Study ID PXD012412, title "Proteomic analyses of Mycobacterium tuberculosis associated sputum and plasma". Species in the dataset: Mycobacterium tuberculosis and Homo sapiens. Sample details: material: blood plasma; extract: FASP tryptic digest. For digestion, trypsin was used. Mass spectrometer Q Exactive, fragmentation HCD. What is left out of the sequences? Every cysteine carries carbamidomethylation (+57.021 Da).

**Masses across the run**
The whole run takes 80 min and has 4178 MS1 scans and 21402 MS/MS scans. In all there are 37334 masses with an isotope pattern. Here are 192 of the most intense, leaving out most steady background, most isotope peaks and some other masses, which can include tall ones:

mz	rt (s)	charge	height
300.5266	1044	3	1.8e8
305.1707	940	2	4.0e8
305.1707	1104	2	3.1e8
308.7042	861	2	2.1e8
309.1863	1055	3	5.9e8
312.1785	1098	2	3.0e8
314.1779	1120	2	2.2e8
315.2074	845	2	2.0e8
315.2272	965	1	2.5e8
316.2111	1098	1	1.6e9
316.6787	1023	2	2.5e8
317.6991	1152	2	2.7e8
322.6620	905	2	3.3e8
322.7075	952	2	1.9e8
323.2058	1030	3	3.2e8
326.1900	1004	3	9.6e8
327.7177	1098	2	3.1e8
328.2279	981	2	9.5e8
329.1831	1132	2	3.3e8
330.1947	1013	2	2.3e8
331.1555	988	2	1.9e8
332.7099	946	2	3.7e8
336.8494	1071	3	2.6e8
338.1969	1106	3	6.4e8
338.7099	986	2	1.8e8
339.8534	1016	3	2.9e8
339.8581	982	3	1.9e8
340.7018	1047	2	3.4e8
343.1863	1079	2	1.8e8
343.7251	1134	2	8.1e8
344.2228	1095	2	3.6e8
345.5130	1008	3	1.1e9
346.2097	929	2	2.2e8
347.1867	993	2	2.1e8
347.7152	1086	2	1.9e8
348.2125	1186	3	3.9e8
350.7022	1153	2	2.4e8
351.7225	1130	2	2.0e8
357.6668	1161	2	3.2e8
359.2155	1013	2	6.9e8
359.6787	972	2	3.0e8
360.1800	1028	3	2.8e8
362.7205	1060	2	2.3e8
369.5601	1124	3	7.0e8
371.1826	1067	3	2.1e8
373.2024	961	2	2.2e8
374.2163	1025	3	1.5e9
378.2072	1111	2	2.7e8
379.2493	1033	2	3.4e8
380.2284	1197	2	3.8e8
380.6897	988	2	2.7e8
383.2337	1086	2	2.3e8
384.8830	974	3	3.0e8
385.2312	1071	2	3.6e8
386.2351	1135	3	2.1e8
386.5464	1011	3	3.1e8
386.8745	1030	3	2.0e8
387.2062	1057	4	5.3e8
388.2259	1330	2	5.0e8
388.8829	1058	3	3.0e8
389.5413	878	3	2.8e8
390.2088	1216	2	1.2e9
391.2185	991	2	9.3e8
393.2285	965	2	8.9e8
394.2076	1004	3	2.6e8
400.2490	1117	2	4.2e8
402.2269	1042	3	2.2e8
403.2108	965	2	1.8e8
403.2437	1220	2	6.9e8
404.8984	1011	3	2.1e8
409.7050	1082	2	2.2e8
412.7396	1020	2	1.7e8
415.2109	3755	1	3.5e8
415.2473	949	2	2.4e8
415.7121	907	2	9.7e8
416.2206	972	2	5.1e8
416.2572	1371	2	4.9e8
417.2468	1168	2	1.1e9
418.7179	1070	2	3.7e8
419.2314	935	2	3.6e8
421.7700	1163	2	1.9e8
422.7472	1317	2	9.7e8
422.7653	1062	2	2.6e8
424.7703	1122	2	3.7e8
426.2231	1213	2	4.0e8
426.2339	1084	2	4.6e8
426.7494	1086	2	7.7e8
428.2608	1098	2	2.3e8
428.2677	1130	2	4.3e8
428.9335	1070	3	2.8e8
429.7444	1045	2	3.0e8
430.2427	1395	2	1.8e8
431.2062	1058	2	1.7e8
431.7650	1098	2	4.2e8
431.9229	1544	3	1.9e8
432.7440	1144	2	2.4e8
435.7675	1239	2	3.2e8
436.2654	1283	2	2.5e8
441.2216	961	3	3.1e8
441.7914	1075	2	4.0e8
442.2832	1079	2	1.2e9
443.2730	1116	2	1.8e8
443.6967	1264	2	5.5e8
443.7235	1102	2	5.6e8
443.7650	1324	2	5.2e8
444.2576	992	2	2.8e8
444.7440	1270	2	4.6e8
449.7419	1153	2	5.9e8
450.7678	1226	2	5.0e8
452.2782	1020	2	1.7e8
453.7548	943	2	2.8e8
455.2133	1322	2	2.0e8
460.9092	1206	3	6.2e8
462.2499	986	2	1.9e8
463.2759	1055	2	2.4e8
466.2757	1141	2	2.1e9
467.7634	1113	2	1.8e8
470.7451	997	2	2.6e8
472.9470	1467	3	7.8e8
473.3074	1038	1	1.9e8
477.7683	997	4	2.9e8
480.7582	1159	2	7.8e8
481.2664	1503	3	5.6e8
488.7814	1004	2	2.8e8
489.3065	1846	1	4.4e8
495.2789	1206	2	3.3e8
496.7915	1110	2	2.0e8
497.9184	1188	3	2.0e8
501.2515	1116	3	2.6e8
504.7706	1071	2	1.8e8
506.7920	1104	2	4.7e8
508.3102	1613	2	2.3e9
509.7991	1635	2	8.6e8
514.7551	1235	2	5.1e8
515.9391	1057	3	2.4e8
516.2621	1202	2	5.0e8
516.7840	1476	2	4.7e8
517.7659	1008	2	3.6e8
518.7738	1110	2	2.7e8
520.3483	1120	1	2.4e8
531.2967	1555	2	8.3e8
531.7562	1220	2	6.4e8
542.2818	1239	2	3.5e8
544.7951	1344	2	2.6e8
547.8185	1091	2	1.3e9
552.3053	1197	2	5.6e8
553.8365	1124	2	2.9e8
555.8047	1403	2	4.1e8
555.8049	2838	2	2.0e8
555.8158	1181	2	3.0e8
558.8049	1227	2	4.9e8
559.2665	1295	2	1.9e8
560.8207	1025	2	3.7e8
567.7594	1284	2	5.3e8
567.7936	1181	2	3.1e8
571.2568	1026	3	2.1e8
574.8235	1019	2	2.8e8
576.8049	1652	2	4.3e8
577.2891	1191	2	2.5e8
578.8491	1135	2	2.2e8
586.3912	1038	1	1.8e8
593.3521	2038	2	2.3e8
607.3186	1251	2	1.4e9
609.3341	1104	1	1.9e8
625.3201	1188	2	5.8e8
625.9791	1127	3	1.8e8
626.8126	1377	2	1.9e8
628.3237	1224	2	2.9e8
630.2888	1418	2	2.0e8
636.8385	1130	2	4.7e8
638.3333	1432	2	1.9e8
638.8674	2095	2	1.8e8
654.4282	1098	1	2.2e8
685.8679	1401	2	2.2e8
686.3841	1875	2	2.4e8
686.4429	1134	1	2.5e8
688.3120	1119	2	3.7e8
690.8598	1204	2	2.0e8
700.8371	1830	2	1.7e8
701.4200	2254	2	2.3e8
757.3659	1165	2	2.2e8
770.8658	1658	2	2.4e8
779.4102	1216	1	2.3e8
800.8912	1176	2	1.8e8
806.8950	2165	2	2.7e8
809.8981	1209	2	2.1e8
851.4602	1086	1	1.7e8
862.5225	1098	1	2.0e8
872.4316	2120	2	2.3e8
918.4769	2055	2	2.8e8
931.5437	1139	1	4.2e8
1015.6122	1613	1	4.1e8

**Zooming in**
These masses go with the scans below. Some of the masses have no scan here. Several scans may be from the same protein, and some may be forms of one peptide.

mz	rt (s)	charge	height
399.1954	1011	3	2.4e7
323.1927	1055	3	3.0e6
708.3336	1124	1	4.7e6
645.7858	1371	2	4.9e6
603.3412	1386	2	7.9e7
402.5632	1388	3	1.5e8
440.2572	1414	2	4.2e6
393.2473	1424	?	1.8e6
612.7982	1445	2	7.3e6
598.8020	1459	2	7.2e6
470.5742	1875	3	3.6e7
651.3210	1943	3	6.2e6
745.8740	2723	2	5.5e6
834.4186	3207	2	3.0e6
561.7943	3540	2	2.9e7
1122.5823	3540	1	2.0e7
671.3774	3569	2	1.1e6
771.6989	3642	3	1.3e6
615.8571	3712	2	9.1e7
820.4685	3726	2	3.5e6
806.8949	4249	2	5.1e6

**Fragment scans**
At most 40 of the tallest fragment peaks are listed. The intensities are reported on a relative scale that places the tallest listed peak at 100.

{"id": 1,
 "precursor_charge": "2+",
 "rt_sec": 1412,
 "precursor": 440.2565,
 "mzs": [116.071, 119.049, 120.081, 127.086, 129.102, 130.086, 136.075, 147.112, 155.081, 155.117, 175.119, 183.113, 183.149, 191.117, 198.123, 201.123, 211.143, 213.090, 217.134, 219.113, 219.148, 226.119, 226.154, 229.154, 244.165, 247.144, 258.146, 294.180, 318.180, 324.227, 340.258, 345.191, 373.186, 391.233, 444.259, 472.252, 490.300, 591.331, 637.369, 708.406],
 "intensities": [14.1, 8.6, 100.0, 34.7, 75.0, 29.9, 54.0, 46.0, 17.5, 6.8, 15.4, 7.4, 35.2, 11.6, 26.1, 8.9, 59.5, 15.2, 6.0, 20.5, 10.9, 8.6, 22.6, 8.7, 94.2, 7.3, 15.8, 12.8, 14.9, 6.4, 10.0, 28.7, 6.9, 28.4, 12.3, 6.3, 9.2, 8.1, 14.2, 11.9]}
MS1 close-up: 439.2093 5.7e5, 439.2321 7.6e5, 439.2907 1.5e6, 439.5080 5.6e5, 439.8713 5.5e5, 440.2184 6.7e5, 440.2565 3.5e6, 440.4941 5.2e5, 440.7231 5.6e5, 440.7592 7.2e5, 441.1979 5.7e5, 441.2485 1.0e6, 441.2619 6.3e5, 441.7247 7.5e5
Top hit: (carb)-KAFVFPK - 90%
From: C-reactive protein (CRP, P02741)
What each peak is: y1 147.11 | y2 244.17 | y3 391.23 | y4 490.30 | y5 637.37 | y6 708.41 | y1-H2O 129.10 | y1-NH3 130.09 | y2-H2O 226.15 | b2-NH3 226.12 | b3-NH3 373.19 | b4-NH3 472.25 | int. AFV 318.18 | imm F 120.08

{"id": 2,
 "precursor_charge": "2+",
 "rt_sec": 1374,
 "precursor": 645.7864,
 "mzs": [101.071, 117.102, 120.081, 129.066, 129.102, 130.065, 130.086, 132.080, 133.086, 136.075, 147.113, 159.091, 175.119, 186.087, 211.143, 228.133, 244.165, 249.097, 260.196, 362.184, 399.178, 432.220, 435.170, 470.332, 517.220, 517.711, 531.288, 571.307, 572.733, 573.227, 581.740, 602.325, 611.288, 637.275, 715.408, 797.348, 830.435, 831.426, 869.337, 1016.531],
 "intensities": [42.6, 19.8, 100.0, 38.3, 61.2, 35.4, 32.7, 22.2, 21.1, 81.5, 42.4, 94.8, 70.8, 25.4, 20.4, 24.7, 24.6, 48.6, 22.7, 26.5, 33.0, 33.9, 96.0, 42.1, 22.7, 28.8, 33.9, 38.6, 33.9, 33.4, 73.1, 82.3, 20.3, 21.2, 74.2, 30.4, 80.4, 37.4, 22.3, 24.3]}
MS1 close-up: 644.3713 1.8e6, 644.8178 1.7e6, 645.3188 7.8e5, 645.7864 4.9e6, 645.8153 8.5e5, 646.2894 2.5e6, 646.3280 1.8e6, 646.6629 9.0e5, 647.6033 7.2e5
Top hit: VQPYLDDFQK, carrying a calcium ion in place of two protons (+37.947 Da) at an undetermined site - 40%
From: Apolipoprotein A-I (APOA1, P02647), if the peptide is right
What each peak is: y1 147.11 | b2 228.13 | b7 869.34 | y1-H2O 129.10 | y1-NH3 130.09 | parent-NH3 2+ 637.28 | imm Q 101.07 | imm F 120.08 | imm Y 136.08

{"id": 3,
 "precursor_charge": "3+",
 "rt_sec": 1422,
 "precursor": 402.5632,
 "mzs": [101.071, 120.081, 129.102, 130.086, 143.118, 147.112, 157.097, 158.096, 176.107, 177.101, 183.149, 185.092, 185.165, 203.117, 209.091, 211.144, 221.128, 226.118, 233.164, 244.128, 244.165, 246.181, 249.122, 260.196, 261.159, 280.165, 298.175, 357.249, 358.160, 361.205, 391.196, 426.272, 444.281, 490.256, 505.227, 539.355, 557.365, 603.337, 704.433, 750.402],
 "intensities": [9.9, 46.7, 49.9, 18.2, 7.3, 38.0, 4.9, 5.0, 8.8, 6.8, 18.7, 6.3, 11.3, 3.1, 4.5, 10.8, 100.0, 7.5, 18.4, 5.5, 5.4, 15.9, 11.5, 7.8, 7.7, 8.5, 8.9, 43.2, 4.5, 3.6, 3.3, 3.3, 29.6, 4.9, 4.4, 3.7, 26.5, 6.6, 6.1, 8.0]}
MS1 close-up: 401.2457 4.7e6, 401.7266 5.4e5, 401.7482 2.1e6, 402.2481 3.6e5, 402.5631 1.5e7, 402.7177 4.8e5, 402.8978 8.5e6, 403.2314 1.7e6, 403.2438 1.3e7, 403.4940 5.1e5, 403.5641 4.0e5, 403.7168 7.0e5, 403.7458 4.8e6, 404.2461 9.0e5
Top hit: LVDKFLEDVK - 99%
From: Alpha-1-antitrypsin (SERPINA1, P01009)
What each peak is: y1 147.11 | y2 246.18 | y3 361.21 | y4 490.26 | y5 603.34 | y6 750.40 | y1-H2O 129.10 | y1-NH3 130.09 | a2 185.17 | int. LED 358.16 | int. DKF 391.20 | int. FLED 505.23 | imm F 120.08
Likely co-fragmented peptide: TFISPIK/2 at m/z 403.24, with b2 249.12 | y2 260.20 | y3 357.25 | y4 444.28 | y5 557.37 | y6 704.43

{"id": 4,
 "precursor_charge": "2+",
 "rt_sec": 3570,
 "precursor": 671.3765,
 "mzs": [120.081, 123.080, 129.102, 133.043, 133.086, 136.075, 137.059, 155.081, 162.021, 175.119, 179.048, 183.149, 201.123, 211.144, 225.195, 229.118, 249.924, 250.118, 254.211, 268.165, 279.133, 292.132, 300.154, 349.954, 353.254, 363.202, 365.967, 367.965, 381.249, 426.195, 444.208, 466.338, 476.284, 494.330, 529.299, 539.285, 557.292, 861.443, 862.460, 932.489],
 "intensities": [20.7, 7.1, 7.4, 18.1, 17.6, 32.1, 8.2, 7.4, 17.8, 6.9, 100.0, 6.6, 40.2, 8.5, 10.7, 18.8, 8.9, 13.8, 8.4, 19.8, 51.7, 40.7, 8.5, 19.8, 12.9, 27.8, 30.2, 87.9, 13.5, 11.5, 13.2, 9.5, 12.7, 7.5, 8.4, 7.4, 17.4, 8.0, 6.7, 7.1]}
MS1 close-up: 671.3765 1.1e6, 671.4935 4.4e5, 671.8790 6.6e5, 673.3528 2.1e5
Top hit: DIASGLIGPLIIC - 99%
From: Ceruloplasmin (CP, P00450) (or a close relative)
What each peak is: y1 179.05 | y2 292.13 | b2 229.12 | b3 300.15 | b5 444.21 | b6 557.29 | b5-H2O 426.20 | b6-H2O 539.29 | a2 201.12 | a6 529.30 | int. IGP 268.17 | int. LIGP 381.25 | imm C(cam) 133.04

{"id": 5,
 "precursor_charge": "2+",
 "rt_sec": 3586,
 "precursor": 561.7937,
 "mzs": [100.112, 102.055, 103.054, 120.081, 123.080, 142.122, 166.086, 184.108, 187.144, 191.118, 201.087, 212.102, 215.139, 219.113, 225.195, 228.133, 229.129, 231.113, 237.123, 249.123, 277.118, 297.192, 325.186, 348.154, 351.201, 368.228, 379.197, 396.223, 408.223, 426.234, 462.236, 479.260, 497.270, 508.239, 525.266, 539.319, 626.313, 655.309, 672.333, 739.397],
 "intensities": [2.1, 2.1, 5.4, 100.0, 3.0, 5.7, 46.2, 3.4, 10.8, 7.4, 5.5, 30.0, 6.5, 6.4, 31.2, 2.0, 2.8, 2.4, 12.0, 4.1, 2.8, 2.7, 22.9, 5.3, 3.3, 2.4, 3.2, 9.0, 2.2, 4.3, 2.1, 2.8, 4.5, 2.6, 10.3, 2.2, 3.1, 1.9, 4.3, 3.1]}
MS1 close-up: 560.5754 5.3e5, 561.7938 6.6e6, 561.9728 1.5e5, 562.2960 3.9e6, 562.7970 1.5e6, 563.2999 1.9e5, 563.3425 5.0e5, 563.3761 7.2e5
Top hit: ITPNLAEFAF - 99%
From: Alpha-1-antitrypsin (SERPINA1, P01009)
What each peak is: y1 166.09 | y2 237.12 | b2 215.14 | b4 426.23 | b5 539.32 | b7 739.40 | y2-H2O 219.11 | b4-H2O 408.22 | a2 187.14 | int. PN-CO 184.11 | int. AE 201.09 | int. PN 212.10 | int. NL 228.13 | int. EF-CO 249.12 | int. EF 277.12 | int. PNL 325.19 | int. AEF 348.15 | int. PNLA 396.22 | int. PNLAE 525.27 | int. PNLAEF 672.33 | imm E 102.06 | imm F 120.08

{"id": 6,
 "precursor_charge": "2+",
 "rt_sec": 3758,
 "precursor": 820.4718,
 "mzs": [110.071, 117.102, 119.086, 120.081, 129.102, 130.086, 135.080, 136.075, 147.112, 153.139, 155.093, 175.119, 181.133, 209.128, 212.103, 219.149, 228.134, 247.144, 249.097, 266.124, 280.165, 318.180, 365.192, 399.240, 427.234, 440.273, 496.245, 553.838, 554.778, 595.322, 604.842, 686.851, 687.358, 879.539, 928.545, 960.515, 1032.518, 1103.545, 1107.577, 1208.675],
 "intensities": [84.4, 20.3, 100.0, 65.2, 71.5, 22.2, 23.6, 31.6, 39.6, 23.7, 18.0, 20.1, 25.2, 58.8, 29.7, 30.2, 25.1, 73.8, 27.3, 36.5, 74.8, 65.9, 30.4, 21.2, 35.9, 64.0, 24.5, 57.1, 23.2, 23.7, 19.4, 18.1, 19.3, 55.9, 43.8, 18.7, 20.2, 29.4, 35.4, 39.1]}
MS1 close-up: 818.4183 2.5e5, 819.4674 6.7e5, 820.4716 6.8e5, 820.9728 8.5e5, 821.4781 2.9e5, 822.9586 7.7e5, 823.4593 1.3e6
Top hit: unknown

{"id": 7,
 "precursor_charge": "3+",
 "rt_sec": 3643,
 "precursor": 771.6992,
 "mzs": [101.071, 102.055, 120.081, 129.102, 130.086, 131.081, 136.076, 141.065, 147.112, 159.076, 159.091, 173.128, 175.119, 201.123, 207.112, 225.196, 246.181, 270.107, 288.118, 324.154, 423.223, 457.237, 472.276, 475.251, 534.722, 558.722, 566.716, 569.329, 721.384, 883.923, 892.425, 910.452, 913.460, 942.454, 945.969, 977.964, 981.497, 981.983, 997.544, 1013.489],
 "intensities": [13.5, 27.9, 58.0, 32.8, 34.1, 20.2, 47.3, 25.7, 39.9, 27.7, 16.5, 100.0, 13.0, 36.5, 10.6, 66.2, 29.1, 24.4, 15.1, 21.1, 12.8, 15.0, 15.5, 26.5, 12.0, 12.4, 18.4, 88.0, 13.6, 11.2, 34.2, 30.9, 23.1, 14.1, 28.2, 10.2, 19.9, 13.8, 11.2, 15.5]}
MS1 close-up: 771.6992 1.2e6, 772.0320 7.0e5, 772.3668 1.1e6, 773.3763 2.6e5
Top hit: GTEAAGAM(ox)FLEAIPMSIPPEVK plus a calcium ion in place of two protons (+37.947 Da), site not determined - 35%
From: Alpha-1-antitrypsin (SERPINA1, P01009), if the peptide is right
What each peak is: y1 147.11 | y2 246.18 | y4 472.28 | y5 569.33 | y9 997.54 | y17 2+ 942.45 | y18 2+ 977.96 | y19 2+ 1013.49 | b2 159.08 | b3 288.12 | y1-H2O 129.10 | y1-NH3 130.09 | y17-CH4SO 2+ 910.45 | y18-CH4SO 2+ 945.97 | b2-H2O 141.07 | b3-H2O 270.11 | a2 131.08 | int. PPE 324.15 | int. PPEV 423.22 | imm E 102.06 | imm F 120.08

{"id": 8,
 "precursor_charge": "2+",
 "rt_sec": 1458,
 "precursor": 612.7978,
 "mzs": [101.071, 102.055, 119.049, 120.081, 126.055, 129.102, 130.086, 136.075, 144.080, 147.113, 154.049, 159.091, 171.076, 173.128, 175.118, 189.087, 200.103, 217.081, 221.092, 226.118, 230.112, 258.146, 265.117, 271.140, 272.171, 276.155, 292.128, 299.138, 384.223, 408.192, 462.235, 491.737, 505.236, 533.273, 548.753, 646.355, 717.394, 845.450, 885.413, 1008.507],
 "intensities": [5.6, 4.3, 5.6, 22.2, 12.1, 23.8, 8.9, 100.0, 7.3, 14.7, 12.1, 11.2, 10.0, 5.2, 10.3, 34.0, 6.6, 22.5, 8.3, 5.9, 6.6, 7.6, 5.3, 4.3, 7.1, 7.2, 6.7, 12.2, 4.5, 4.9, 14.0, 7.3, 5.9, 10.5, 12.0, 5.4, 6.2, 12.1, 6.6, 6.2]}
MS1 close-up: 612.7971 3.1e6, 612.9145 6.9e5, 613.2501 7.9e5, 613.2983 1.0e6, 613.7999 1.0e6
Top hit: SEYGAALAWEK - 99%
From: Complement component C6 (C6, P13671)
What each peak is: y1 147.11 | y2 276.16 | y3 462.24 | y4 533.27 | y5 646.36 | y6 717.39 | y8 845.45 | y9 1008.51 | b2 217.08 | y1-H2O 129.10 | y1-NH3 130.09 | y2-H2O 258.15 | a2 189.09 | int. GAA 200.10 | int. YG 221.09 | int. YGA 292.13 | imm E 102.06 | imm Y 136.08 | imm W 159.09

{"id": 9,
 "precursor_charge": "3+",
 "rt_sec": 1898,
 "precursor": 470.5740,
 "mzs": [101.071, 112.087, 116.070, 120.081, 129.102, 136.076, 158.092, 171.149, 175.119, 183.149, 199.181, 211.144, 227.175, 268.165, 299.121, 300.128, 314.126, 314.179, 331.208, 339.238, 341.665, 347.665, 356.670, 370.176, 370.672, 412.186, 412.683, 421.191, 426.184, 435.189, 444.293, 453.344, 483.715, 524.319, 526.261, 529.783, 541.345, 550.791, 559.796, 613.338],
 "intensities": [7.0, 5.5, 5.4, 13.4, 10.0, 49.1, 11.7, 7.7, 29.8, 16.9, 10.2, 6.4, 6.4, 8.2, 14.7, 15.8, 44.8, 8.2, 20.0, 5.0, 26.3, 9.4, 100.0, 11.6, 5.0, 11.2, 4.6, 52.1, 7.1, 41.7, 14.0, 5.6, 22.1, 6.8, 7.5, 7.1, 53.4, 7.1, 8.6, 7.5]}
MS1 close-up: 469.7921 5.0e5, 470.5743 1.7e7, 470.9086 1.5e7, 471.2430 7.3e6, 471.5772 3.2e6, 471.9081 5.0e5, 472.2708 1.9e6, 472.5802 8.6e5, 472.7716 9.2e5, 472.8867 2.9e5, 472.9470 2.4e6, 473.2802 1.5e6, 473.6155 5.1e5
Top hit: GAYPLSIEPIGVR and a calcium ion in place of two protons (+37.947 Da), position not fixed by the fragments - 40%
From: Ceruloplasmin (CP, P00450), if the peptide is right
What each peak is: y1 175.12 | y3 331.21 | y4 444.29 | y5 541.35 | y10 2+ 559.80 | y1-NH3 158.09 | y3-NH3 314.18 | y5-NH3 524.32 | y10-H2O 2+ 550.79 | a2 101.07 | int. PIG 268.17 | imm R-NH3 112.09 | imm Y 136.08

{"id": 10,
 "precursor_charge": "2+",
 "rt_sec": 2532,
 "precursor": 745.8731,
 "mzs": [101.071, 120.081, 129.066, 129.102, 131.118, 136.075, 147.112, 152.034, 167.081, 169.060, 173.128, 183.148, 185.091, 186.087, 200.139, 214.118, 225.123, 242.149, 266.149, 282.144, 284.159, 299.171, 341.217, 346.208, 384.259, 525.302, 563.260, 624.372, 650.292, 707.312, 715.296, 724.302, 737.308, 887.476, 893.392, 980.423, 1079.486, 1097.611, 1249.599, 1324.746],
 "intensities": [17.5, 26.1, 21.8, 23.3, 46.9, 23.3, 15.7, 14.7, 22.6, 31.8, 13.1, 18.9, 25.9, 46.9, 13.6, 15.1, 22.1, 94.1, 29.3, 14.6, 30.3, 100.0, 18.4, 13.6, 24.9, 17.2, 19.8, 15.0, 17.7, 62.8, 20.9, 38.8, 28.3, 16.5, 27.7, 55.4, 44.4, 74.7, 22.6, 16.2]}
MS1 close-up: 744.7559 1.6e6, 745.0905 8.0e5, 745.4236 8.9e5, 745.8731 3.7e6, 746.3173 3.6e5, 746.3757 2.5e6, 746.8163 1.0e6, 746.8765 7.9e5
Top hit: LQGIVSWGSGCAQK - 99%
From: Serine protease 1 (PRSS1, P00760, Bos taurus), a common contaminant
What each peak is: y1 147.11 | y3 346.21 | y5 563.26 | y6 650.29 | y7 707.31 | y8 893.39 | y9 980.42 | y10 1079.49 | y12 1249.60 | b2 242.15 | b3 299.17 | y1-H2O 129.10 | b2-NH3 225.12 | b3-NH3 282.14 | int. QG 186.09 | imm Q 101.07

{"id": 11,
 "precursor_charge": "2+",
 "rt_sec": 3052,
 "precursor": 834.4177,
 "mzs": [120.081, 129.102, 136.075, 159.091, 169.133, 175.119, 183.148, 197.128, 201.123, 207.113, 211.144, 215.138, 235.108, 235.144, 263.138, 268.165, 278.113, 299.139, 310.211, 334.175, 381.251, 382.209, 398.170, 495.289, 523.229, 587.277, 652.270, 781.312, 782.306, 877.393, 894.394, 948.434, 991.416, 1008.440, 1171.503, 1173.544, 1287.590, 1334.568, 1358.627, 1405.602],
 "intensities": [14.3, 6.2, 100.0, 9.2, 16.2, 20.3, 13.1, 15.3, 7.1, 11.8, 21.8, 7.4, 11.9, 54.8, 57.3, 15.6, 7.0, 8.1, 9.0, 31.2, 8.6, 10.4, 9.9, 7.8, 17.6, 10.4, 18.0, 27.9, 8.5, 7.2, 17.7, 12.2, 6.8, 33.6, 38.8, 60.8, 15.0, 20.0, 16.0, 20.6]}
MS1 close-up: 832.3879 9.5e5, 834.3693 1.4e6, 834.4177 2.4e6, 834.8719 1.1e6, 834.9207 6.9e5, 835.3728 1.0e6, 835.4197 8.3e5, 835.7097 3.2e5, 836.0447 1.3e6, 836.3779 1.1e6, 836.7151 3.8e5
Top hit: LPVANPQACENWLR - 99%
From: Complement C1r subcomponent (C1R, P00736)
What each peak is: y1 175.12 | y6 877.39 | y7 948.43 | y9 1173.54 | y9 2+ 587.28 | y10 1287.59 | y11 1358.63 | b2 211.14 | b3 310.21 | b4 381.25 | b5 495.29 | a2 183.15 | int. PVA 268.17 | int. PVAN 382.21 | imm W 159.09
Likely co-fragmented peptide: VYAYYNLEESCTR/2 at m/z 834.37, with b2 263.14 | b3 334.18 | y4 523.23 | y5 652.27 | y6 781.31 | y7 894.39 | y8 1008.44 | y9 1171.50 | y10 1334.57 | y11 1405.60

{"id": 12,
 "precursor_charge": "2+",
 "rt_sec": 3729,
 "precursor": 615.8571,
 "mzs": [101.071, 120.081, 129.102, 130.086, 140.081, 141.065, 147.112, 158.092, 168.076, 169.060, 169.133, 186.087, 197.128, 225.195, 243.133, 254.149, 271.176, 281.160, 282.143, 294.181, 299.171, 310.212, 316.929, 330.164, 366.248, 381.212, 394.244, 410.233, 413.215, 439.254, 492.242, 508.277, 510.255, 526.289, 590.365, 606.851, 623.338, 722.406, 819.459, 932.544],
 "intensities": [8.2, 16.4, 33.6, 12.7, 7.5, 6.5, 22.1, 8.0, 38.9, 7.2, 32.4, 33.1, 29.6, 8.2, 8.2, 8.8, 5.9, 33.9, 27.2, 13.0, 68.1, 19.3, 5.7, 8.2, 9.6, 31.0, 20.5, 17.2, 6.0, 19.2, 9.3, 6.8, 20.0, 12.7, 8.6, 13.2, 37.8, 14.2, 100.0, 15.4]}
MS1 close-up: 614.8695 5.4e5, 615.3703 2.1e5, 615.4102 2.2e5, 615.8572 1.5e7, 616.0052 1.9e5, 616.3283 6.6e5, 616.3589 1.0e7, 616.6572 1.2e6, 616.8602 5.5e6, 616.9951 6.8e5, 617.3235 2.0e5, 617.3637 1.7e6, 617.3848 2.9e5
Top hit: QGLLPVLESFK - 99%
From: Apolipoprotein A-I (APOA1, P02647)
What each peak is: y1 147.11 | y2 294.18 | y3 381.21 | y4 510.26 | y5 623.34 | y6 722.41 | y7 819.46 | y7 2+ 410.23 | y8 932.54 | b2 186.09 | b3 299.17 | y1-H2O 129.10 | y1-NH3 130.09 | y4-H2O 492.24 | b2-H2O 168.08 | b2-NH3 169.06 | b3-H2O 281.16 | b3-NH3 282.14 | b4-H2O 394.24 | b6-H2O 590.37 | a1 101.07 | a2 158.09 | a3 271.18 | parent-H2O 2+ 606.85 | int. PV-CO 169.13 | int. PV 197.13 | int. LE 243.13 | int. LPV 310.21 | int. LES 330.16 | int. PVLE 439.25 | int. PVLES 526.29 | imm F 120.08

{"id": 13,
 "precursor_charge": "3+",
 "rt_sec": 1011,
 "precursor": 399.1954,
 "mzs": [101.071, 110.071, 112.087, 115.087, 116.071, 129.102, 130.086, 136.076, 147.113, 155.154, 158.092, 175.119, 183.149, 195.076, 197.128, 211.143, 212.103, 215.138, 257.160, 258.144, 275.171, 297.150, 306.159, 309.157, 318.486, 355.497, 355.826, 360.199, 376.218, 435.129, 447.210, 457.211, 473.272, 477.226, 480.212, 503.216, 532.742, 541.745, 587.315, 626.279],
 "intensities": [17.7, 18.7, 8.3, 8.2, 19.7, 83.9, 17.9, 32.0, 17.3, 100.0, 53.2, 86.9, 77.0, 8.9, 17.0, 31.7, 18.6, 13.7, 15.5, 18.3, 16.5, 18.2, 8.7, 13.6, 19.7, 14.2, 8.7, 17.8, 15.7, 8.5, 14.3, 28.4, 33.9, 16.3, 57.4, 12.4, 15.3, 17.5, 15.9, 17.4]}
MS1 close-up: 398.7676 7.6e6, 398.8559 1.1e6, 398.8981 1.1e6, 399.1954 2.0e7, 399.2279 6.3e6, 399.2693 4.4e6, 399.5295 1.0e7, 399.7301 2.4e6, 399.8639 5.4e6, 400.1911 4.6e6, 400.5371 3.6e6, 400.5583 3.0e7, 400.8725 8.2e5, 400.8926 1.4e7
Top hit: LEALKENGGAR, carrying a calcium ion in place of two protons (+37.947 Da) at an undetermined site - 90%
From: Apolipoprotein A-I (APOA1, P02647)
What each peak is: y1 175.12 | y4 360.20 | y9 2+ 477.23 | y9 3+ 318.49 | y10 2+ 541.75 | b8 2+ 447.21 | y1-NH3 158.09 | y5-NH3 457.21 | y10-H2O 2+ 532.74 | a2 215.14 | int. ALKE(ca) 480.21 | imm R-NH3 112.09

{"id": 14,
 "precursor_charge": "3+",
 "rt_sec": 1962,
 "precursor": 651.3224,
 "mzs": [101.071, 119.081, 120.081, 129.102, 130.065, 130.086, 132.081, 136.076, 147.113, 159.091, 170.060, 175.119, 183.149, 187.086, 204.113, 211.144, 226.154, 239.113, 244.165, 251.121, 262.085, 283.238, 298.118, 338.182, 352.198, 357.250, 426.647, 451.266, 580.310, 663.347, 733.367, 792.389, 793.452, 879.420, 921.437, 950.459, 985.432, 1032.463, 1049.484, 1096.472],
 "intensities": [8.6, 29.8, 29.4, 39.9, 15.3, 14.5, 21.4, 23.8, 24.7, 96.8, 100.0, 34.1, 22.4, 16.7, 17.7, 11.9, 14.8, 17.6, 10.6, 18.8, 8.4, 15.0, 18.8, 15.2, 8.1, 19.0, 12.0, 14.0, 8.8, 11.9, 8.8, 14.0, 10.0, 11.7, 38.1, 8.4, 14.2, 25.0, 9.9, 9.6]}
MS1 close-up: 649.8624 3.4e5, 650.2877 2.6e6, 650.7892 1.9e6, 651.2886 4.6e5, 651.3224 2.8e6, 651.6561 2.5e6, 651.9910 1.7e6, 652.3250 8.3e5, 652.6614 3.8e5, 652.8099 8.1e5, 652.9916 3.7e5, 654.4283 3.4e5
Top hit: TCPKPDDLPFSTVVPLK + a potassium ion in place of a proton (+37.956 Da) (site open) - 40%
From: Beta-2-glycoprotein 1 (APOH, P02749), if the peptide is right
What each peak is: y1 147.11 | y3 357.25 | y13 2+ 733.37 | b2 262.09 | b7 2+ 426.65 | y1-H2O 129.10 | y1-NH3 130.09 | imm F 120.08

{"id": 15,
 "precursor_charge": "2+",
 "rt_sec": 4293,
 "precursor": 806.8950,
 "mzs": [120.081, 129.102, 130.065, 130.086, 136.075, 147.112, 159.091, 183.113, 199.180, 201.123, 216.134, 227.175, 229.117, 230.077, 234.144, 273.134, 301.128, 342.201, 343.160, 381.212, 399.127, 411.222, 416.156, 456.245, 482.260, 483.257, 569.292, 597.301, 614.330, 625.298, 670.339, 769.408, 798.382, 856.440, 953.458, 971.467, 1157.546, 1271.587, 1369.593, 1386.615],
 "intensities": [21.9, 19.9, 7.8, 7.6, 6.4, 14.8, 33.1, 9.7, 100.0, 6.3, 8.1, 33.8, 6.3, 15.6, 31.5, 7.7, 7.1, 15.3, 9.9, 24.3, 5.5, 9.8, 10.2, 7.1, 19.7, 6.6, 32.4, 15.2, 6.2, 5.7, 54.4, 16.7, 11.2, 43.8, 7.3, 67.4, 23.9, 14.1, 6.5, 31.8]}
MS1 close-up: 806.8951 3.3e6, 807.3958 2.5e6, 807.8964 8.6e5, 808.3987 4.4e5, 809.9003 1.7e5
Top hit: LLDNWDSVTSTFSK - 99%
From: Apolipoprotein A-I (APOA1, P02647)
What each peak is: y1 147.11 | y2 234.14 | y3 381.21 | y4 482.26 | y5 569.29 | y6 670.34 | y7 769.41 | y8 856.44 | y9 971.47 | y10 1157.55 | y11 1271.59 | y12 1386.62 | b2 227.18 | b3 342.20 | b4 456.25 | y1-H2O 129.10 | y1-NH3 130.09 | y2-H2O 216.13 | y9-H2O 953.46 | y12-NH3 1369.59 | b5-NH3 625.30 | a2 199.18 | parent-NH3 2+ 798.38 | int. VT-H2O 183.11 | int. VT 201.12 | int. LD 229.12 | int. DN 230.08 | int. NW-CO 273.13 | int. NW 301.13 | int. LDN 343.16 | int. DNW 416.16 | imm F 120.08 | imm W 159.09

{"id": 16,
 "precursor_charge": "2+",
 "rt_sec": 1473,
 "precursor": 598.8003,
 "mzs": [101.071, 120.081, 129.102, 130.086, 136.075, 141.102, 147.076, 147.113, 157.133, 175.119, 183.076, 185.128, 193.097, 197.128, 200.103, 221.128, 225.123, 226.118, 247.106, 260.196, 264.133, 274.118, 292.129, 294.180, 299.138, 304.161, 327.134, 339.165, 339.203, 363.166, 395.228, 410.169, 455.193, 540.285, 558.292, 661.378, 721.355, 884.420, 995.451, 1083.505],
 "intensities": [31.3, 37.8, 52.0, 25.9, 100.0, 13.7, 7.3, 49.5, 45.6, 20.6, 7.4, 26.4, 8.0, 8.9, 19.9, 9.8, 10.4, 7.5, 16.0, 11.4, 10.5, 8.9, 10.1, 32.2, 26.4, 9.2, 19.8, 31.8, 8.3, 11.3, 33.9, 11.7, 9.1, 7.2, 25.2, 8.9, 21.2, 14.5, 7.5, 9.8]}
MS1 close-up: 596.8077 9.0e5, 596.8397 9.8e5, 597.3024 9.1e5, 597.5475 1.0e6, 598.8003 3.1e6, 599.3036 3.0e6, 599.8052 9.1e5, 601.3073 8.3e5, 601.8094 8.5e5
Top hit: IAQYYYTFK - 99%
From: Coagulation factor XIII B chain (F13B, P05160)
What each peak is: y1 147.11 | y2 294.18 | y3 395.23 | y4 558.29 | y5 721.36 | y6 884.42 | y8 1083.51 | b2 185.13 | y1-H2O 129.10 | y1-NH3 130.09 | y4-H2O 540.29 | y7-NH3 995.45 | a2 157.13 | int. AQ 200.10 | int. QY-CO 264.13 | int. QY 292.13 | int. YY-CO 299.14 | int. YY 327.13 | int. AQY 363.17 | int. QYY 455.19 | imm Q 101.07 | imm F 120.08 | imm Y 136.08

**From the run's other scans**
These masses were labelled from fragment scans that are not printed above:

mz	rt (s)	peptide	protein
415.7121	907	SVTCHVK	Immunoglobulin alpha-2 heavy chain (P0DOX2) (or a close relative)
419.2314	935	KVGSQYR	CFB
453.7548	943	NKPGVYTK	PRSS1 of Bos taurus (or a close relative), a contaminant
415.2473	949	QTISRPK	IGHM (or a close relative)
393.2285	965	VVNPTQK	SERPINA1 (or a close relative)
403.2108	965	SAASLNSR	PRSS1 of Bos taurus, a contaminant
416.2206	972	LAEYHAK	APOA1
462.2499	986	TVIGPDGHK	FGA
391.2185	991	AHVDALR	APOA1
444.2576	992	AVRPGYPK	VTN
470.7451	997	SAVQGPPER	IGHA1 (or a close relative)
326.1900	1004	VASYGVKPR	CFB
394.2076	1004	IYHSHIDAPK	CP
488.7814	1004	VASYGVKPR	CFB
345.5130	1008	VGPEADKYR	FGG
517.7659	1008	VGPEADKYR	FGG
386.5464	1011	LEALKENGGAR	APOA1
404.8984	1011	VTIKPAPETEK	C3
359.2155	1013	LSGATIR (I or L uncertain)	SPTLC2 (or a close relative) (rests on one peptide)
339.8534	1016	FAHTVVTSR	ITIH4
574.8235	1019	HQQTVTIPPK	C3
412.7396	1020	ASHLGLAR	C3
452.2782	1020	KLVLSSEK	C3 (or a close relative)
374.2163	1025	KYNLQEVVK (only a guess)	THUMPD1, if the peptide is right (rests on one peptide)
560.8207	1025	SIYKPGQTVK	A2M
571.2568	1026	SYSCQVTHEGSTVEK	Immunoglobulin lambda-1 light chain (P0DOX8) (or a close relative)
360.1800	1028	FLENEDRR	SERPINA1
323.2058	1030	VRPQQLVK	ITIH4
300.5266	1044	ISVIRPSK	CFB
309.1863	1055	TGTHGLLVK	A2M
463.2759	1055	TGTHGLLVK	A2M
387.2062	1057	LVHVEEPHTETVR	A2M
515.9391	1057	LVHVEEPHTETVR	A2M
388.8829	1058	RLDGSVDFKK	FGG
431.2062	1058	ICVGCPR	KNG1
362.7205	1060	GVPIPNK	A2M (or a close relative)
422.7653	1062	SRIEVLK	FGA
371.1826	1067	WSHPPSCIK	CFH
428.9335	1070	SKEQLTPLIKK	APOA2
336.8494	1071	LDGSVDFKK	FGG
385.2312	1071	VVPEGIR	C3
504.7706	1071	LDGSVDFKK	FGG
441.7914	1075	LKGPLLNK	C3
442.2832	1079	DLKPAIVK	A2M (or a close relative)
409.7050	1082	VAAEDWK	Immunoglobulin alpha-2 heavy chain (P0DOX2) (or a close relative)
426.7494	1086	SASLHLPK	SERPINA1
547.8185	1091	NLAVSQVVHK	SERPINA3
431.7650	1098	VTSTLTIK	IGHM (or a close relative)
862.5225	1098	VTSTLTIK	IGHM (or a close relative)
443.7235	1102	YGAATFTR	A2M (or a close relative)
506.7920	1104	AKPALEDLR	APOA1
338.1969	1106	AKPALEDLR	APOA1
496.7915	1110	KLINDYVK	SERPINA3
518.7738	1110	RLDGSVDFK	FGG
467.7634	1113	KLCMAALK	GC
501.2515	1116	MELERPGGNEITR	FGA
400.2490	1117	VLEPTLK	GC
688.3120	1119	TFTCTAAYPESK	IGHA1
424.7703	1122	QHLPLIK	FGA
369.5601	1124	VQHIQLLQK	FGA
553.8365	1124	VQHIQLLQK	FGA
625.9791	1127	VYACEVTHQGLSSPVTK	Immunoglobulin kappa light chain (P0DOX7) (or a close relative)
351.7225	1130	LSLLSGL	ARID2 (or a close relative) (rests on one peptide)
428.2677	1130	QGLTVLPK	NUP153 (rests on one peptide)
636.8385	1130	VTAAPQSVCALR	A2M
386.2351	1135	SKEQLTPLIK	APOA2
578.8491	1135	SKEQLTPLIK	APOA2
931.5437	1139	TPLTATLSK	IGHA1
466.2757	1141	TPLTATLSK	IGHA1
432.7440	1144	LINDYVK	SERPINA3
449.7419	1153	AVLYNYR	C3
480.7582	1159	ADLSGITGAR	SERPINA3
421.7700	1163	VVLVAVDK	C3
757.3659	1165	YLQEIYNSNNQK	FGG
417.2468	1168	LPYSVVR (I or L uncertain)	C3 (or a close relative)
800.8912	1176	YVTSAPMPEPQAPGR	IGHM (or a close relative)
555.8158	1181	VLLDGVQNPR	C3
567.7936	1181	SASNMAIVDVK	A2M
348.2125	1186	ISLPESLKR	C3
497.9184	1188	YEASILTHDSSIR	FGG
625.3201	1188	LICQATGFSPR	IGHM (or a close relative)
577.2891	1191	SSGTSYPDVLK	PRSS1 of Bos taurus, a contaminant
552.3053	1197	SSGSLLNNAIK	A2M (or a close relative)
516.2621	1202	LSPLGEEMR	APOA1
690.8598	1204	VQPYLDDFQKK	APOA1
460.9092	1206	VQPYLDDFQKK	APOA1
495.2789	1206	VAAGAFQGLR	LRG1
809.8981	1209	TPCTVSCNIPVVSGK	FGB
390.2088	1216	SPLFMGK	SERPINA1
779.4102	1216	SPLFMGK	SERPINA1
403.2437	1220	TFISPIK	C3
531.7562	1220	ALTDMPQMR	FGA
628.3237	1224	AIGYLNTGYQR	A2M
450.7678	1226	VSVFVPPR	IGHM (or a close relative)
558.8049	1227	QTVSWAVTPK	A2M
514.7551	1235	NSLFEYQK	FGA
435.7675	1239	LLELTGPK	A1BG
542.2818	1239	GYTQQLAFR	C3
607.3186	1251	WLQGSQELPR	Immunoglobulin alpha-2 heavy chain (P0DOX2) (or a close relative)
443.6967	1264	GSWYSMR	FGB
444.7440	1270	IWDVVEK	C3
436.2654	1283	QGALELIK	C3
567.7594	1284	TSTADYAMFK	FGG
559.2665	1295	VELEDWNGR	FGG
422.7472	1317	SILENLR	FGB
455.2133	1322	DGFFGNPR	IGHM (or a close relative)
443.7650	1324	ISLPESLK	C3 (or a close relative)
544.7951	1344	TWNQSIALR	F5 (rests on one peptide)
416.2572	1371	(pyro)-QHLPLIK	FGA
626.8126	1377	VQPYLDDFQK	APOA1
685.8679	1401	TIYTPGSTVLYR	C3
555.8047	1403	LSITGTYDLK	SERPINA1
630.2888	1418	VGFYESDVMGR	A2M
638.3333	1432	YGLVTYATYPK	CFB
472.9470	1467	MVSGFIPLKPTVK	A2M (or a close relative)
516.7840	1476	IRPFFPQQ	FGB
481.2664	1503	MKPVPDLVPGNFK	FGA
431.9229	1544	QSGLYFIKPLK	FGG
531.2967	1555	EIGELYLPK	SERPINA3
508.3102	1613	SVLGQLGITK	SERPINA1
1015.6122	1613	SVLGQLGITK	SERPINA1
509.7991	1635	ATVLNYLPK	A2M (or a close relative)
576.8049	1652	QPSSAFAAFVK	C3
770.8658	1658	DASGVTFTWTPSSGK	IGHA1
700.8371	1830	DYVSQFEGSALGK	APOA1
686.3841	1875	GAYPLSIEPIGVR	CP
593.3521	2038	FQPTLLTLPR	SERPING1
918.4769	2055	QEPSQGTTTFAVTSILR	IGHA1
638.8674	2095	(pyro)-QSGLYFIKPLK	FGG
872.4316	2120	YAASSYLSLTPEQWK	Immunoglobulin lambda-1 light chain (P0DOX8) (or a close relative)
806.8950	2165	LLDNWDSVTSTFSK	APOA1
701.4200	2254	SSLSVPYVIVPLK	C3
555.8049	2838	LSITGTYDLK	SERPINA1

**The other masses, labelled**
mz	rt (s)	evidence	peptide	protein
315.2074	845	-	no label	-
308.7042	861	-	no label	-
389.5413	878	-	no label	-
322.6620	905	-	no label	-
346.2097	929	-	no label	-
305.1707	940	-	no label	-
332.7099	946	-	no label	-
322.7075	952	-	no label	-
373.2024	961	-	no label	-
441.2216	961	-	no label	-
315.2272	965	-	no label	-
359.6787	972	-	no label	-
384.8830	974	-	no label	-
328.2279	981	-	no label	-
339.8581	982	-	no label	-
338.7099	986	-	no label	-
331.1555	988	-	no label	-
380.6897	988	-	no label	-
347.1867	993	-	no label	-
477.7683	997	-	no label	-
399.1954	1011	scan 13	LEALKENGGAR + a calcium ion in place of two protons (+37.947 Da) (site open)	APOA1
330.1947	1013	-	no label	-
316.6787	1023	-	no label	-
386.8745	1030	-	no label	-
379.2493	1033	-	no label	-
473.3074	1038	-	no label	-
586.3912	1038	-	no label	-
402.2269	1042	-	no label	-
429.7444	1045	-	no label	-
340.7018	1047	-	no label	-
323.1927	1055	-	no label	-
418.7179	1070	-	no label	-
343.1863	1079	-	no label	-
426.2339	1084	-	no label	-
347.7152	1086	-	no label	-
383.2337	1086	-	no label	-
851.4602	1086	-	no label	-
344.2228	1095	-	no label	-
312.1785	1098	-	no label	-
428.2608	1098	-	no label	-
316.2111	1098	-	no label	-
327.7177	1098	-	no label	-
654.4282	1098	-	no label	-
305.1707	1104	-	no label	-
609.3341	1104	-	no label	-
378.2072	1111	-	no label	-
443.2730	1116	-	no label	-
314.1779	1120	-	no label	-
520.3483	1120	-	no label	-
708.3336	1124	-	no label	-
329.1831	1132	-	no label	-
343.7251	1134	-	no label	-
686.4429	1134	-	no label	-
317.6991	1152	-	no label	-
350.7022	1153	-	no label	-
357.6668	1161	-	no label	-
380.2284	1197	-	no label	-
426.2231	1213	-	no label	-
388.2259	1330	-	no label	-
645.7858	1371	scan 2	VQPYLDDFQK + a calcium ion in place of two protons (+37.947 Da) (site open) (only a guess)	APOA1, if the peptide is right
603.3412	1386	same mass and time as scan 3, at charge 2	LVDKFLEDVK	SERPINA1
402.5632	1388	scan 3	LVDKFLEDVK	SERPINA1
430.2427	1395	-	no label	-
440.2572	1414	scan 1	(carb)-KAFVFPK	CRP
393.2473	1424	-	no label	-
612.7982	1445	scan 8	SEYGAALAWEK	C6
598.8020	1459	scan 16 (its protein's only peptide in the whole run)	IAQYYYTFK	F13B (rests on one peptide)
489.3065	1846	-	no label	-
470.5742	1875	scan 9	GAYPLSIEPIGVR + a calcium ion in place of two protons (+37.947 Da) (site open) (only a guess)	CP, if the peptide is right
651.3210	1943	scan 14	TCPKPDDLPFSTVVPLK with a potassium ion in place of a proton (+37.956 Da); the site is not settled (only a guess)	APOH, if the peptide is right
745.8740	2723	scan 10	LQGIVSWGSGCAQK	PRSS1 of Bos taurus, a contaminant
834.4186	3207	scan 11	LPVANPQACENWLR	C1R
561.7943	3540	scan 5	ITPNLAEFAF	SERPINA1
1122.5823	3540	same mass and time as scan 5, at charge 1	ITPNLAEFAF	SERPINA1
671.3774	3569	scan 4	DIASGLIGPLIIC	CP (or a close relative)
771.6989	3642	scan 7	GTEAAGAM(ox)FLEAIPMSIPPEVK with a calcium ion in place of two protons (+37.947 Da); the site is not settled (only a guess)	SERPINA1, if the peptide is right
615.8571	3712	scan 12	QGLLPVLESFK	APOA1
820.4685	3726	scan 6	no label	-
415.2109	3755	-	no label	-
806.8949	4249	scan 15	LLDNWDSVTSTFSK	APOA1

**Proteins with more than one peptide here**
- Scans 3 and 5: 2 peptides of Alpha-1-antitrypsin (SERPINA1, P01009). These scans cover residues 50-59 and 150-159 of its 418 residues. Scan 7 may belong here too.
- Scans 12, 13 and 15: 3 peptides of Apolipoprotein A-I (APOA1, P02647). These scans cover residues 70-83, 202-212 and 240-250 of its 267 residues. Scan 2 may belong here too.